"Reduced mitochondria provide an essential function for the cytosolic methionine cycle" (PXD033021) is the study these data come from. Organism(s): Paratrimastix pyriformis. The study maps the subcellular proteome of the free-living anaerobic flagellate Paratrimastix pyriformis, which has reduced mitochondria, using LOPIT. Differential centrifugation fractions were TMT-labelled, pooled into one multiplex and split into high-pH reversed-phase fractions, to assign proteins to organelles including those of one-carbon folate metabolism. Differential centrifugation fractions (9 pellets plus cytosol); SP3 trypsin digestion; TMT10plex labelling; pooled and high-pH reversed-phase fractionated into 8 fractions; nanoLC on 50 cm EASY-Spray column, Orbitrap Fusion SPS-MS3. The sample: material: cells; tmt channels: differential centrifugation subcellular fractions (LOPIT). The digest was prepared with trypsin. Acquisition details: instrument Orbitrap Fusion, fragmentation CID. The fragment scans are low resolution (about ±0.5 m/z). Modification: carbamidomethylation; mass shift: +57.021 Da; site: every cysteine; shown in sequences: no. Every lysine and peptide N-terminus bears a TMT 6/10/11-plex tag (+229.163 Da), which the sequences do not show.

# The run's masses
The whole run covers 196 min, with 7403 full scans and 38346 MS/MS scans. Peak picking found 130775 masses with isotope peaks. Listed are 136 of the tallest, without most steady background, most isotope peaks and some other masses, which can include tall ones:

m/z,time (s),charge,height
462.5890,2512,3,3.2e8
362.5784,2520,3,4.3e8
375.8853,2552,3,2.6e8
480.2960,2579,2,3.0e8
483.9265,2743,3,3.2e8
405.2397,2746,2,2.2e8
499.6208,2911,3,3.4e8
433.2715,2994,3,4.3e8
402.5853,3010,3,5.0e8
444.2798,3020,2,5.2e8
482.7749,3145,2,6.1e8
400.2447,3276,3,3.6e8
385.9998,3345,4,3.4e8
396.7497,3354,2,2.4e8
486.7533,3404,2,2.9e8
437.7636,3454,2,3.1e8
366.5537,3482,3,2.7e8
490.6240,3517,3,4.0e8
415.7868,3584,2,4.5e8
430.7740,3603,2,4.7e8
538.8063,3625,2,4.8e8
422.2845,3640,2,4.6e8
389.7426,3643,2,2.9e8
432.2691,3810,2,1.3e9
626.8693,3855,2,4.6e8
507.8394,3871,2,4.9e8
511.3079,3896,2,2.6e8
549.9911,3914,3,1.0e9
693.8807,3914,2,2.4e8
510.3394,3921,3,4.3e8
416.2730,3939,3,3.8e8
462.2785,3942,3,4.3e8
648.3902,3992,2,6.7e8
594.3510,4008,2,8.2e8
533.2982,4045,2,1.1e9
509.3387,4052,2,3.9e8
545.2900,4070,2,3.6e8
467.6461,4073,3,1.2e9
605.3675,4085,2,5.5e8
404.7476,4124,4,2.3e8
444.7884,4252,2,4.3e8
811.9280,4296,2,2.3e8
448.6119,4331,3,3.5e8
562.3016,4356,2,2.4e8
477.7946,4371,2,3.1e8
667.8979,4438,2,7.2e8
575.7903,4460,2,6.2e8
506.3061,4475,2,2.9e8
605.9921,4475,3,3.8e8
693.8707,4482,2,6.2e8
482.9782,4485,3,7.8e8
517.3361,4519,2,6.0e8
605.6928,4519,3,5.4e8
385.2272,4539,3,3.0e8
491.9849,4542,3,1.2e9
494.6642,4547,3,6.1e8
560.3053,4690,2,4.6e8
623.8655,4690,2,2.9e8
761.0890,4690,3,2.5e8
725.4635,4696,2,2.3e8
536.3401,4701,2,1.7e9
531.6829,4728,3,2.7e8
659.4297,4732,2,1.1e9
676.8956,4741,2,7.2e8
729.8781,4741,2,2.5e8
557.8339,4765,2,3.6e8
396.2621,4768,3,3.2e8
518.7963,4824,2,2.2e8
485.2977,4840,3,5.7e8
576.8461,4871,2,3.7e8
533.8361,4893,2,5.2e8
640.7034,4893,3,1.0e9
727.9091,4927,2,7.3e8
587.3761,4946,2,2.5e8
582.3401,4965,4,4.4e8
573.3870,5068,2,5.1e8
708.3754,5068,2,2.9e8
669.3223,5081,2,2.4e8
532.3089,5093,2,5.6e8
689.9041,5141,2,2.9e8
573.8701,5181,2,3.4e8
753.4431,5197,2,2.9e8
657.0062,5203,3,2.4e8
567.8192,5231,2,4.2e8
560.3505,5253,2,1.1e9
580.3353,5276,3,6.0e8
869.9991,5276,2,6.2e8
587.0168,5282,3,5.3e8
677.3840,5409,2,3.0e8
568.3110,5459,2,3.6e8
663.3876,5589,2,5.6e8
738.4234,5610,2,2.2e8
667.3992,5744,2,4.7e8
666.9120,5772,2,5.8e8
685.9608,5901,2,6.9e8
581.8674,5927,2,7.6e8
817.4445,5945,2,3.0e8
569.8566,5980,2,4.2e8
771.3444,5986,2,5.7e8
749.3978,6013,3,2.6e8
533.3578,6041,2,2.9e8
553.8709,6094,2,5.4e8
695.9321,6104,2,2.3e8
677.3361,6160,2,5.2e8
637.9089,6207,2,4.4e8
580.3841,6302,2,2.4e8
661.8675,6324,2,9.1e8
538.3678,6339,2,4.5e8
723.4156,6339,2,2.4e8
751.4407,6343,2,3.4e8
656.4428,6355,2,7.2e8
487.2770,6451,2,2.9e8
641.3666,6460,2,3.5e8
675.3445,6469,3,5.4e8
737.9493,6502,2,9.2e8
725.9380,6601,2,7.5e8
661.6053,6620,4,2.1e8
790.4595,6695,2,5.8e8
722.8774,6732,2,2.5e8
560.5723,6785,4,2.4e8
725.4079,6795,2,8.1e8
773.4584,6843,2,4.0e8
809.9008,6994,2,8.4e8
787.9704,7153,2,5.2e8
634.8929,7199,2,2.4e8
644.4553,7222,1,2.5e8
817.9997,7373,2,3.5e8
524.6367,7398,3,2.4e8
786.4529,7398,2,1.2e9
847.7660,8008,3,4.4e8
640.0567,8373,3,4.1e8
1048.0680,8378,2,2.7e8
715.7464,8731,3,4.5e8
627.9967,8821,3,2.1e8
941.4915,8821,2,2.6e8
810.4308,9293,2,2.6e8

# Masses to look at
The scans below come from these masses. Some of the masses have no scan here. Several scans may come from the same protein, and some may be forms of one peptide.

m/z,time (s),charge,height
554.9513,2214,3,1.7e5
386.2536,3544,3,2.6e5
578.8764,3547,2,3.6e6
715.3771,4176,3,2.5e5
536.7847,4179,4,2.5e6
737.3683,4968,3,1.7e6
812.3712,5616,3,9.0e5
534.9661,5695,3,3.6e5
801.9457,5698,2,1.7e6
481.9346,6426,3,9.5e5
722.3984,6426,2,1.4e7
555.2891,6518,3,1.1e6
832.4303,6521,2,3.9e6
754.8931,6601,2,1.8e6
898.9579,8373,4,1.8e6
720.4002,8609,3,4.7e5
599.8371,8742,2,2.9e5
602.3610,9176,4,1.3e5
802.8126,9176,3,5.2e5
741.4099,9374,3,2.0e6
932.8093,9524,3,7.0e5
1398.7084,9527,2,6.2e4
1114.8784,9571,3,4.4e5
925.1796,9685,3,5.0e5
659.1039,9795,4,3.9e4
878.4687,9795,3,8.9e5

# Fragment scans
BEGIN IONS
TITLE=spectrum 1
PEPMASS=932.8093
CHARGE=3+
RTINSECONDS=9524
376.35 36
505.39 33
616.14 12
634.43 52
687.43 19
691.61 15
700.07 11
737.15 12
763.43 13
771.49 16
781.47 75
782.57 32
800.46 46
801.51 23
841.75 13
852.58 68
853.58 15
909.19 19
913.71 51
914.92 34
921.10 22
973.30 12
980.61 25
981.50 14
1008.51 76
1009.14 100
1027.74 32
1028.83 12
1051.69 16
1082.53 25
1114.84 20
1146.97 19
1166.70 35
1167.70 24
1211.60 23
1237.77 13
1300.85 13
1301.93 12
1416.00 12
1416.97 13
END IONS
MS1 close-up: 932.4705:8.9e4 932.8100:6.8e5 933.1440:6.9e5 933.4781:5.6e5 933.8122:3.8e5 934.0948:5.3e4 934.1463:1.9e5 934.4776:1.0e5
Explained peaks:
y1	376.35
y2	505.39
y3	634.43
b4	687.43
y11++	691.61
b11++	737.15
y4-H2O	763.43
b12-H2O++	771.49
y4	781.47
y4 M+1	782.57
b5	800.46
b5 M+1	801.51
y5	852.58
y5 M+1	853.58
b15++	909.19
b6	913.71
b16++	973.30
y6	980.61
y6 M+1	981.50
b17++	1008.51
b7	1027.74
b7 M+1	1028.83
y7	1051.69
b8	1114.84
b19++	1146.97
y8	1166.70
y8 M+1	1167.70
y9	1237.77
b9	1300.85
b9 M+1	1301.93
Putative peptide: DLQTLLNSWDGSADAQAFEEK
How sure: very high
Also possible: none found
From: Exocyst complex component Sec3 PIP2-binding N-terminal domain-containing protein (PAPYR_2571, A0ABQ8US07)

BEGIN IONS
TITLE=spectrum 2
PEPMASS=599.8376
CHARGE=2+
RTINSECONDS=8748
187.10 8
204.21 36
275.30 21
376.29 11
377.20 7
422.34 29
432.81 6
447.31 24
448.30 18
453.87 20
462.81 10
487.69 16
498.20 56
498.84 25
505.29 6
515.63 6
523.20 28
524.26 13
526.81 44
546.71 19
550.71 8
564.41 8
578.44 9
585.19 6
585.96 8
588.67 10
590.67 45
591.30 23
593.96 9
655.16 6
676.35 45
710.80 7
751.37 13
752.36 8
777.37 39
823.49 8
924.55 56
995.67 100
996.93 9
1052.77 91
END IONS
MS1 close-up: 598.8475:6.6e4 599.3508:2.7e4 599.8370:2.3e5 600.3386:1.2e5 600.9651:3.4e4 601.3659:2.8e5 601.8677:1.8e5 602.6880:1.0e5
Explained peaks:
y2-NH3	187.10
y2	204.21
y3	275.30
y4	422.34
y5-H2O	505.29
y5	523.20
prec-H2O++	590.67
b4	676.35
y7-H2O	751.37
y7-H2O M+1	752.36
b5	777.37
b6	924.55
b7	995.67
b8	1052.77
Putative peptide: LSFVTFAGQ
How sure: very high
Also possible: none found
From: Right handed beta helix domain-containing protein (PAPYR_5098, A0ABQ8UM34)

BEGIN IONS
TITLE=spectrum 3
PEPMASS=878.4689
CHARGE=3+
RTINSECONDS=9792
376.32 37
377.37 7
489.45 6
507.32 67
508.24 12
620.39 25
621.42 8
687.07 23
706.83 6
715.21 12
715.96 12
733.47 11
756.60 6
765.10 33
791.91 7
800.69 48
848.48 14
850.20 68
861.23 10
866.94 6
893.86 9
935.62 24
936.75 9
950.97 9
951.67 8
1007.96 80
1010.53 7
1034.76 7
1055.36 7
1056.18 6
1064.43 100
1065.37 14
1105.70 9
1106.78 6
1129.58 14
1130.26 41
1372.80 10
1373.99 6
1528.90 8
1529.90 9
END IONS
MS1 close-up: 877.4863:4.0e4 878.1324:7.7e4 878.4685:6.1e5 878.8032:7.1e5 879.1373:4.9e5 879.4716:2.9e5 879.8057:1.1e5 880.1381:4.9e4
Explained peaks:
y1	376.32
y1 M+1	377.37
y2	507.32
y2 M+1	508.24
y3	620.39
y3 M+1	621.42
b10++	687.07
b11++	715.21
y4	733.47
b12++	765.10
b13++	800.69
y5	848.48
b14++	850.20
b15++ or y14++	893.86
y6	935.62
y6 M+1	936.75
b16++	950.97
y15++	951.67
b17++	1007.96
b7	1010.53
y7	1034.76
b18++	1064.43
y8	1105.70
y8 M+1	1106.78
b19++	1129.58
b10	1372.80
b10 M+1	1373.99
b12	1528.90
b12 M+1	1529.90
Putative peptide: SISSQDYTNFGVAVSDLLMK
How sure: very high
Also possible: none found
From: Uncharacterized protein (PAPYR_5319, A0ABQ8UHT7)

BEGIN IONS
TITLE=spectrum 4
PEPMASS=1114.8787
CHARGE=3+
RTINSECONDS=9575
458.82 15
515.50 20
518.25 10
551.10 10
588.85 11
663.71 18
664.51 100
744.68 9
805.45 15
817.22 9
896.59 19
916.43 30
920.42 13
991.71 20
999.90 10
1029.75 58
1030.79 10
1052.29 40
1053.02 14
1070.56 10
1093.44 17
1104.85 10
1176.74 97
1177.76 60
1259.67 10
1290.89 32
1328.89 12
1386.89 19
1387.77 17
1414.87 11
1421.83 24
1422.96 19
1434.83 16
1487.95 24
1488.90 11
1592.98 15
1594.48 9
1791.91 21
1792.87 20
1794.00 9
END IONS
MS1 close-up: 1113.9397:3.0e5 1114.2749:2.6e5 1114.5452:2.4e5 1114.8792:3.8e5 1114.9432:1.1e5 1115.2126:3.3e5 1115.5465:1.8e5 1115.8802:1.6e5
Explained peaks: no assignments
Putative peptide: unknown

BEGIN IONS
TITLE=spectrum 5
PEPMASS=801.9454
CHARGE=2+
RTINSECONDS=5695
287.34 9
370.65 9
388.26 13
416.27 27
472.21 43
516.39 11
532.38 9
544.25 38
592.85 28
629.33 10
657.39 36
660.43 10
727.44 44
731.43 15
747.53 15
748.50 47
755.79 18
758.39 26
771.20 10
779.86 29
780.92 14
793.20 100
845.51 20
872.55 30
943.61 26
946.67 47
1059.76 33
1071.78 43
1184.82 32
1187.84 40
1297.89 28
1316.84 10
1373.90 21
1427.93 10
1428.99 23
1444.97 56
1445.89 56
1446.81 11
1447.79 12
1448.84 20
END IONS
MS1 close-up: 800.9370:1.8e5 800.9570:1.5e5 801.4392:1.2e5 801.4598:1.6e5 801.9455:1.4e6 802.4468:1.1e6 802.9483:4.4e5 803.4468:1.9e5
Explained peaks:
b1	287.34
a2	388.26
b2	416.27
a3	516.39
y4	532.38
b3	544.25
a4	629.33
b4	657.39
y5	660.43
y6	731.43
b5	758.39
prec-H2O++	793.20
y7	845.51
b6	872.55
b7	943.61
y8	946.67
y9	1059.76
b8	1071.78
b9	1184.82
y10	1187.84
b10	1297.89
y11	1316.84
b11	1428.99
Putative peptide: GEQLTNAQLLMR
How sure: very high
Also possible: none found
From: Rubisco LSMT substrate-binding domain-containing protein (PAPYR_4681, A0ABQ8UNT8)

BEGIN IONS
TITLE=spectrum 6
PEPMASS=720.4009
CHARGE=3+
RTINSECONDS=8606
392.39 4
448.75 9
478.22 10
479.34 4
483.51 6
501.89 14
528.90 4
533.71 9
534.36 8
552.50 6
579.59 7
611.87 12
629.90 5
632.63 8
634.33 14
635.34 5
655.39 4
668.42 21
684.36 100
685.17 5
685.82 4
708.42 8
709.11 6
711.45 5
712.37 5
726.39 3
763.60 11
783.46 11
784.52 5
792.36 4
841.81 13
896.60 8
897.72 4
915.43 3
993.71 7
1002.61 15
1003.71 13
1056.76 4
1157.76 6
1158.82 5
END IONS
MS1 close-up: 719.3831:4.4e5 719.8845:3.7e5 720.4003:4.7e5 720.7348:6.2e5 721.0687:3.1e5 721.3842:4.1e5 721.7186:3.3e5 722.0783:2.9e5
Explained peaks:
b7++	448.75
y4	478.22
y4 M+1	479.34
y10++	501.89
y11++	552.50
y6	634.33
y6 M+1	635.34
b4	655.39
b5	726.39
b13++	763.60
b6	783.46
b6 M+1	784.52
b15++	841.81
b7	896.60
b7 M+1	897.72
y10	1002.61
b9	1157.76
b9 M+1	1158.82
Putative peptide: ILQAAGLCTPDGVGVFGVR
How sure: high
Also possible: none found
From: Rubisco LSMT substrate-binding domain-containing protein (PAPYR_4681, A0ABQ8UNT8)

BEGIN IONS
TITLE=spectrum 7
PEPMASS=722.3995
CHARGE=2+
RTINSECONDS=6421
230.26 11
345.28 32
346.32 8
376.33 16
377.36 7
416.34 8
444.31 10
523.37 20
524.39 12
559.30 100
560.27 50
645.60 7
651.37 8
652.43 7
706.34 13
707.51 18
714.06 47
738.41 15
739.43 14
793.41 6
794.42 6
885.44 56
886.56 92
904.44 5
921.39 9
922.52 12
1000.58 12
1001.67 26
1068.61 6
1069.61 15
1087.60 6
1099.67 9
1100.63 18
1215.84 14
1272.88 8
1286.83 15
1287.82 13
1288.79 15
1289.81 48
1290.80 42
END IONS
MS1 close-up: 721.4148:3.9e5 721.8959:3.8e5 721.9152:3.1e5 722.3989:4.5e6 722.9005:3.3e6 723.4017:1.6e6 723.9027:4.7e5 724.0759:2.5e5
Explained peaks:
b1	345.28
y1	376.33
a2	416.34
b2	444.31
y2	523.37
b3	559.30
b3 M+1	560.27
y3	651.37
b4	706.34
y4	738.41
b5	793.41
y5	885.44
b6-NH3	904.44
b6	921.39
y6	1000.58
b7	1068.61
y7	1099.67
Putative peptide: DVDFSQFK
How sure: very high
Also possible: none found
From: U1 small nuclear ribonucleoprotein 70 kDa (PAPYR_979, A0ABQ8UT90)

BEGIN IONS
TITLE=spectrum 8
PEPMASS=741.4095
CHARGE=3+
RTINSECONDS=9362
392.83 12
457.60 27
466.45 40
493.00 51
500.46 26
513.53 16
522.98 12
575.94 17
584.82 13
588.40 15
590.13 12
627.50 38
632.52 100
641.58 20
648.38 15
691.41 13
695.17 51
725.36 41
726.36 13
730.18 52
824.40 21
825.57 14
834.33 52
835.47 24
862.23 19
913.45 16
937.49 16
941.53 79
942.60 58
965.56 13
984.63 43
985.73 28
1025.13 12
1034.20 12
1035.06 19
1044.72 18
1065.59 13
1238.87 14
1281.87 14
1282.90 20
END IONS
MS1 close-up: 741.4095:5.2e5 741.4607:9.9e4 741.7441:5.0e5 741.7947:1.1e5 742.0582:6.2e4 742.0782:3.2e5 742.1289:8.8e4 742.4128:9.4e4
Explained peaks:
b10-H2O++	575.94
b10++	584.82
b11-H2O++	632.52
b11++	641.58
b7	913.45
y9	941.53
y9 M+1	942.60
b8	984.63
b8 M+1	985.73
y12	1238.87
b11	1281.87
Putative peptide: DLVVGAEAPSLPPTLGSIQE
How sure: low
Also possible: none found
From: Right handed beta helix domain-containing protein (PAPYR_5098, A0ABQ8UM34), if the peptide is right

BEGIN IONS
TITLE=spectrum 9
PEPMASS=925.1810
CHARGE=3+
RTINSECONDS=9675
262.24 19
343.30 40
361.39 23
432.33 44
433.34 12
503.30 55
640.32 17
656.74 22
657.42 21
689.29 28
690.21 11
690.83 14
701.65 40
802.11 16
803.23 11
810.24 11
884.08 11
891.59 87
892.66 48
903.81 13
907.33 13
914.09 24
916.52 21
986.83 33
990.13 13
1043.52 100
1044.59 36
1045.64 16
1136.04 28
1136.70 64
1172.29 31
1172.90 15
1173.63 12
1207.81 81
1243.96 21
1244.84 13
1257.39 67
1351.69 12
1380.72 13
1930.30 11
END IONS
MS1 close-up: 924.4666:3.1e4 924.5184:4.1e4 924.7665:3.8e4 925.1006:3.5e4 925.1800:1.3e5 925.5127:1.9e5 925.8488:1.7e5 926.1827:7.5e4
Explained peaks:
y2	262.24
b1	343.30
y3	361.39
y4	432.33
y4 M+1	433.34
y5	503.30
y6	689.29
y6 M+1	690.21
b12++	701.65
b7	891.59
b7 M+1	892.66
b17++	986.83
b18++	1043.52
b19++	1136.04
y10	1172.90
y11	1243.96
y11 M+1	1244.84
Putative peptide: LPPPTGVPQTLAEAQNQLWAAVSR
How sure: high
Also possible: none found
From: RING-type domain-containing protein (PAPYR_1042, A0ABQ8UXV0)

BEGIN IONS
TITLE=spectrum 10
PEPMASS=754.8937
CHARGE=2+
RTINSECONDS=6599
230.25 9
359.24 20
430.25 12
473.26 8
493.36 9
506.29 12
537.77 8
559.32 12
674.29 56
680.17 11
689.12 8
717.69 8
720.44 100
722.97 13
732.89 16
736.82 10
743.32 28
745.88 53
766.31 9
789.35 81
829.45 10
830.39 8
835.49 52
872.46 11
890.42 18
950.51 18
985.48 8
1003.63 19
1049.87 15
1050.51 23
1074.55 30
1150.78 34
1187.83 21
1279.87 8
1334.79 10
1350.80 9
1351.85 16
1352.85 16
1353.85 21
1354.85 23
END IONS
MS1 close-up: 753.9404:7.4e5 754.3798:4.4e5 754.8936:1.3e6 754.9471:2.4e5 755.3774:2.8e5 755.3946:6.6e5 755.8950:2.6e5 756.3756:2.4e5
Explained peaks:
b1	359.24
b2	430.25
y4	506.29
b3	559.32
b4	674.29
y6	720.44
prec-H2O++	745.88
b5	789.35
y7	835.49
b6-H2O	872.46
b6	890.42
y8	950.51
b7-H2O	985.48
b7	1003.63
b8	1074.55
y10	1150.78
b10	1334.79
Putative peptide: EAEDDTLAIFR
How sure: very high
Also possible: none found
From: Hydrolase (PAPYR_2805, A0ABQ8UR22)

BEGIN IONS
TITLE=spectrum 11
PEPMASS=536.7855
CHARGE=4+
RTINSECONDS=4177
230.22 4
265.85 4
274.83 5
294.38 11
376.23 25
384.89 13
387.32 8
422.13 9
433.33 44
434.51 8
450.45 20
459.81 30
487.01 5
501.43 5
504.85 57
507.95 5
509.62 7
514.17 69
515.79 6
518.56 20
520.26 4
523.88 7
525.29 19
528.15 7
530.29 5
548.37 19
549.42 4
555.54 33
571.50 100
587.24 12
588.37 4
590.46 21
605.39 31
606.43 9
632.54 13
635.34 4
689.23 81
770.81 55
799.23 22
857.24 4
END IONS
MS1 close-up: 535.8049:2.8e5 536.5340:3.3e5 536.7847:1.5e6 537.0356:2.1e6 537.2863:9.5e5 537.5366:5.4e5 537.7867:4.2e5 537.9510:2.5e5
Explained peaks:
y3++	274.83
y1	376.23
y5++	384.89
b9+++	422.13
y2	433.33
y2 M+1	434.51
b10+++	459.81
b6++	487.01
b11+++	514.17
y8++	518.56
y3-H2O	530.29
y3	548.37
y3 M+1	549.42
b7++	555.54
b13+++	571.50
y9++ or y4-H2O	587.24
y4	605.39
y4 M+1	606.43
b9++	632.54
b3	635.34
b10++	689.23
b11++	770.81
b12++	799.23
Putative peptide: EYLAEHHPGLYGDGK
How sure: very high
Also possible: none found
From: Rubisco LSMT substrate-binding domain-containing protein (PAPYR_4681, A0ABQ8UNT8)

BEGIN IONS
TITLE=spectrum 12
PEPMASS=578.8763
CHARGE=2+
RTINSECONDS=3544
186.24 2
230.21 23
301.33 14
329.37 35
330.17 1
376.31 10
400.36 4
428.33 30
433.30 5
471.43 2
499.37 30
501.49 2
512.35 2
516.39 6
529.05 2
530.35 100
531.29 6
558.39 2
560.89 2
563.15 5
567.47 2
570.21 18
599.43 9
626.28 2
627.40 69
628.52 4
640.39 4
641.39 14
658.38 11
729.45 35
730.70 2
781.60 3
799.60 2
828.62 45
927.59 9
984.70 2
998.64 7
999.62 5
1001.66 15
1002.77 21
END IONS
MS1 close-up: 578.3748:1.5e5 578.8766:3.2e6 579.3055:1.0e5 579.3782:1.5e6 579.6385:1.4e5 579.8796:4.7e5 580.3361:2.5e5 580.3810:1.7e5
Explained peaks:
a1	301.33
b1	329.37
y1	376.31
a2	400.36
b2	428.33
y2	433.30
b3	499.37
y3-H2O	512.35
y3	530.35
y3 M+1	531.29
prec-H2O++	570.21
a4	599.43
b4	627.40
b4 M+1	628.52
y4-H2O	640.39
y4-NH3	641.39
y4	658.38
y5	729.45
b6	781.60
y6	828.62
Putative peptide: VVAQPGK
How sure: very high
Also possible: none found
From: 40S ribosomal protein S20 (PAPYR_1964, A0ABQ8UUI0)

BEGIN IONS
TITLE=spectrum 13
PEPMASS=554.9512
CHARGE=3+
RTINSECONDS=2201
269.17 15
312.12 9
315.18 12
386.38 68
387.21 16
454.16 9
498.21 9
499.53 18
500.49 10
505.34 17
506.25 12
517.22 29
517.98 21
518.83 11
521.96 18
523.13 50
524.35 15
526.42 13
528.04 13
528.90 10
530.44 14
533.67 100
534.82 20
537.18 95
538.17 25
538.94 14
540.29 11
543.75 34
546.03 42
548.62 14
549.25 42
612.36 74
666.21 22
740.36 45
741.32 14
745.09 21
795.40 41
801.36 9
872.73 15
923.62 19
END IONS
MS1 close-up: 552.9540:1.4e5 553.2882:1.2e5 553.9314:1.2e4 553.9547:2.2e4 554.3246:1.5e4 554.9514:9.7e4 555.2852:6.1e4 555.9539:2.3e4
Explained peaks:
y4++	269.17
y2	312.12
b2	386.38
b2 M+1	387.21
b7++	499.53
y8++	526.42
y4	537.18
y4 M+1	538.17
prec-H2O+++	549.25
b4 or b9++	612.36
y5	666.21
b5	740.36
b5 M+1	741.32
b11++	745.09
y6	795.40
y7	923.62
Putative peptide: GVPEQQEQ(+0.98)PQHR
How sure: high
Also possible: none found
From: 40S ribosomal protein S20 (PAPYR_1964, A0ABQ8UUI0)

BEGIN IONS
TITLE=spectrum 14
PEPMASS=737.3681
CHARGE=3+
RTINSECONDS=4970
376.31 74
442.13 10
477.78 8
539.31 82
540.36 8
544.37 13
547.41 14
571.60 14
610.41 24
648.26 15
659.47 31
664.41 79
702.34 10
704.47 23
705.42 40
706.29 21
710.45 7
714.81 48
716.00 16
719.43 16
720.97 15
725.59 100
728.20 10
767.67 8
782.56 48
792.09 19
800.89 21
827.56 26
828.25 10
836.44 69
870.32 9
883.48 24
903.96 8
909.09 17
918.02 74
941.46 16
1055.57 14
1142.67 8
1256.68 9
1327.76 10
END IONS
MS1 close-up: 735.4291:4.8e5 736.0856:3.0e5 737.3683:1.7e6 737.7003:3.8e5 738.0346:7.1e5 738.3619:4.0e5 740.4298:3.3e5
Explained peaks:
y1	376.31
y7++	477.78
y2	539.31
y2 M+1	540.36
b2	544.37
y3	610.41
b3	659.47
b10++	664.41
b11++	714.81
y4	725.59
y12++	728.20
y13-H2O++	767.67
y5	782.56
b13-H2O++	792.09
b13++	800.89
b14-H2O++	827.56
b14++	836.44
b5	870.32
y6	883.48
b15-H2O++	909.09
b15++	918.02
b6	941.46
b7	1055.57
b8	1142.67
b9	1256.68
b10	1327.76
Putative peptide: QWDPNANSNATGDAYK
How sure: very high
Also possible: none found
From: U1 small nuclear ribonucleoprotein 70 kDa (PAPYR_979, A0ABQ8UT90)

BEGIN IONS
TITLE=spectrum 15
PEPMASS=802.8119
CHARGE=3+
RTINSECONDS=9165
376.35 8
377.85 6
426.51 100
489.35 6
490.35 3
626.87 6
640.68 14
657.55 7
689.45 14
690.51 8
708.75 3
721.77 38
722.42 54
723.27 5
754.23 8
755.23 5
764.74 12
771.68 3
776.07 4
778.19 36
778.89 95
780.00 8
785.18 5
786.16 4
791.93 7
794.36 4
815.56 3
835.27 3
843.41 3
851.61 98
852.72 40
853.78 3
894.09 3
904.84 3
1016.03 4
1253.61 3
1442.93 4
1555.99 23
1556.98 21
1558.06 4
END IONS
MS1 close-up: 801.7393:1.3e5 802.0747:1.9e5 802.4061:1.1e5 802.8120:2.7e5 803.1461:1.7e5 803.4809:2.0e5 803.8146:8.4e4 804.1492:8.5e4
Explained peaks:
y1	376.35
y5++	377.85
y6++	426.51
y2	489.35
b10++	640.68
y4	657.55
b4	689.45
b4 M+1	690.51
b11++	721.77
y5	754.23
y5 M+1	755.23
b12++	778.89
a6	815.56
b6	843.41
y6	851.61
y6 M+1	852.72
b17++	1016.03
b11	1442.93
b12	1555.99
b12 M+1	1556.98
Putative peptide: ALFQPGPPLEYIPPPALK
How sure: very high
Also possible: none found
From: U1 small nuclear ribonucleoprotein 70 kDa (PAPYR_979, A0ABQ8UT90)

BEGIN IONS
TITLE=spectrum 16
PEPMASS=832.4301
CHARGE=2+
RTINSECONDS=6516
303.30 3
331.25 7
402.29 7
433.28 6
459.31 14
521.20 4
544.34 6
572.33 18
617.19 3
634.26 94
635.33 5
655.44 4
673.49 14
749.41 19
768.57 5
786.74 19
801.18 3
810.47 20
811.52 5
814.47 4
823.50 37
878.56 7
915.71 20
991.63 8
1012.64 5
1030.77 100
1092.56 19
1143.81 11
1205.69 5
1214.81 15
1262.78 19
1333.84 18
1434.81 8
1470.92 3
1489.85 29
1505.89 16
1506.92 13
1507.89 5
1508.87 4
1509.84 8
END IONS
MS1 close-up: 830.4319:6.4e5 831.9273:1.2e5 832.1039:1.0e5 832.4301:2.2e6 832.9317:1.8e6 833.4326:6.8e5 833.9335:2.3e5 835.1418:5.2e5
Explained peaks:
a1	303.30
b1	331.25
b2	402.29
y3-NH3	433.28
b3	459.31
y4	521.20
a4	544.34
b4	572.33
y5	634.26
y5 M+1	635.33
b5-H2O	655.44
b5	673.49
y6	749.41
b6-H2O	768.57
b6	786.74
prec-H2O++	823.50
y7	878.56
b7	915.71
y8	991.63
b8-H2O	1012.64
b8	1030.77
y9	1092.56
b9	1143.81
y10	1205.69
b10	1214.81
y11	1262.78
y12	1333.84
b12	1489.85
Putative peptide: TAGLTLEDLACDR
How sure: very high
Also possible: none found
From: Right handed beta helix domain-containing protein (PAPYR_5098, A0ABQ8UM34)

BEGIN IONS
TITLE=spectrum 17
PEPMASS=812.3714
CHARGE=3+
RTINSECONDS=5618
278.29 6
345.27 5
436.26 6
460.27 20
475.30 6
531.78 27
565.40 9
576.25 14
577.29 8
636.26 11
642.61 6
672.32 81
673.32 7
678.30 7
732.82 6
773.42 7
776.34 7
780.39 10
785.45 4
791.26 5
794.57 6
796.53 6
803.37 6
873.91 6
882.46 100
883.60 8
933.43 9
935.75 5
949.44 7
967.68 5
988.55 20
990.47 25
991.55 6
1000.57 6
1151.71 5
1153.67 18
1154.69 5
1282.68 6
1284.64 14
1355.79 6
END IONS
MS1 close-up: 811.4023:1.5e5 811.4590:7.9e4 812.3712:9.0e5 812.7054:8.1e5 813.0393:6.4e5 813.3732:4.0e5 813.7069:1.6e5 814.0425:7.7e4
Explained peaks:
b1	345.27
y3	436.26
b2	460.27
y4	565.40
b9++	576.25
y5	636.26
b4	672.32
b4 M+1	673.32
y11++	678.30
y6	773.42
y13-H2O++	776.34
y13++	785.45
y15++	882.46
y7	933.43
b7-H2O	949.44
b7	967.68
y17++	988.55
y8	990.47
b16++	1000.57
b9	1151.71
y9	1153.67
y9 M+1	1154.69
b10	1282.68
y10	1284.64
Putative peptide: DDPDPPTLAMYGCHAEFNR
How sure: very high
Also possible: none found
From: Right handed beta helix domain-containing protein (PAPYR_5098, A0ABQ8UM34)

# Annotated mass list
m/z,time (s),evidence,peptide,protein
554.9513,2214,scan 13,GVPEQQEQ(+0.98)PQHR,40S ribosomal protein S20 (A0ABQ8UUI0)
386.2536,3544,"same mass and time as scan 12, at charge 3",VVAQPGK,40S ribosomal protein S20 (A0ABQ8UUI0)
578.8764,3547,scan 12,VVAQPGK,40S ribosomal protein S20 (A0ABQ8UUI0)
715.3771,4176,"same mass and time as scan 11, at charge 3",EYLAEHHPGLYGDGK,Rubisco LSMT substrate-binding domain-containing protein (A0ABQ8UNT8)
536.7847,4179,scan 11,EYLAEHHPGLYGDGK,Rubisco LSMT substrate-binding domain-containing protein (A0ABQ8UNT8)
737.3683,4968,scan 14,QWDPNANSNATGDAYK,U1 small nuclear ribonucleoprotein 70 kDa (A0ABQ8UT90)
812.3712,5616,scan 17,DDPDPPTLAMYGCHAEFNR,Right handed beta helix domain-containing protein (A0ABQ8UM34)
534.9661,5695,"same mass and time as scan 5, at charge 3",GEQLTNAQLLMR,Rubisco LSMT substrate-binding domain-containing protein (A0ABQ8UNT8)
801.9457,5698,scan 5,GEQLTNAQLLMR,Rubisco LSMT substrate-binding domain-containing protein (A0ABQ8UNT8)
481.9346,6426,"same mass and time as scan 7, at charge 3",DVDFSQFK,U1 small nuclear ribonucleoprotein 70 kDa (A0ABQ8UT90)
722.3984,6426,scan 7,DVDFSQFK,U1 small nuclear ribonucleoprotein 70 kDa (A0ABQ8UT90)
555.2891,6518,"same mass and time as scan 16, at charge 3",TAGLTLEDLACDR,Right handed beta helix domain-containing protein (A0ABQ8UM34)
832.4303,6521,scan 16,TAGLTLEDLACDR,Right handed beta helix domain-containing protein (A0ABQ8UM34)
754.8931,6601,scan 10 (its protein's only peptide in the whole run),EAEDDTLAIFR,Hydrolase (A0ABQ8UR22) (rests on one peptide)
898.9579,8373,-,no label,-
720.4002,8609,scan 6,ILQAAGLCTPDGVGVFGVR,Rubisco LSMT substrate-binding domain-containing protein (A0ABQ8UNT8)
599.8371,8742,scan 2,LSFVTFAGQ,Right handed beta helix domain-containing protein (A0ABQ8UM34)
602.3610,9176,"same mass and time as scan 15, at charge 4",ALFQPGPPLEYIPPPALK,U1 small nuclear ribonucleoprotein 70 kDa (A0ABQ8UT90)
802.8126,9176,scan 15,ALFQPGPPLEYIPPPALK,U1 small nuclear ribonucleoprotein 70 kDa (A0ABQ8UT90)
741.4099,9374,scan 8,DLVVGAEAPSLPPTLGSIQE (uncertain),"Right handed beta helix domain-containing protein (A0ABQ8UM34), if the peptide is right"
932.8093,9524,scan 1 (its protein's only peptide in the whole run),DLQTLLNSWDGSADAQAFEEK,Exocyst complex component Sec3 PIP2-binding N-terminal domain-containing protein (A0ABQ8US07) (rests on one peptide)
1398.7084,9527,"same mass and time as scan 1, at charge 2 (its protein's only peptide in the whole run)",DLQTLLNSWDGSADAQAFEEK,Exocyst complex component Sec3 PIP2-binding N-terminal domain-containing protein (A0ABQ8US07) (rests on one peptide)
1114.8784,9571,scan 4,no label,-
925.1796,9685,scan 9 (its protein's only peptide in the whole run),LPPPTGVPQTLAEAQNQLWAAVSR,RING-type domain-containing protein (A0ABQ8UXV0) (rests on one peptide)
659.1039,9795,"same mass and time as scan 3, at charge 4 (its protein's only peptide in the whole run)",SISSQDYTNFGVAVSDLLMK,Uncharacterized protein (A0ABQ8UHT7) (rests on one peptide)
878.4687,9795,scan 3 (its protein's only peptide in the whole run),SISSQDYTNFGVAVSDLLMK,Uncharacterized protein (A0ABQ8UHT7) (rests on one peptide)

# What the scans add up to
- Scans 2, 16 and 17: 3 peptides of Right handed beta helix domain-containing protein (PAPYR_5098, A0ABQ8UM34). These scans cover residues 258-266, 277-289 and 665-683 of its 1047 residues. Scan 8 may belong here too.
- Scans 5, 6 and 11: 3 peptides of Rubisco LSMT substrate-binding domain-containing protein (PAPYR_4681, A0ABQ8UNT8). These scans cover residues 174-188, 266-277 and 317-335 of its 434 residues.
- Scans 7, 14 and 15: 3 peptides of U1 small nuclear ribonucleoprotein 70 kDa (PAPYR_979, A0ABQ8UT90). These scans cover residues 12-29, 49-56 and 86-101 of its 241 residues.
- Scans 12 and 13: 2 peptides of 40S ribosomal protein S20 (PAPYR_1964, A0ABQ8UUI0). These scans cover residues 4-22 of its 133 residues.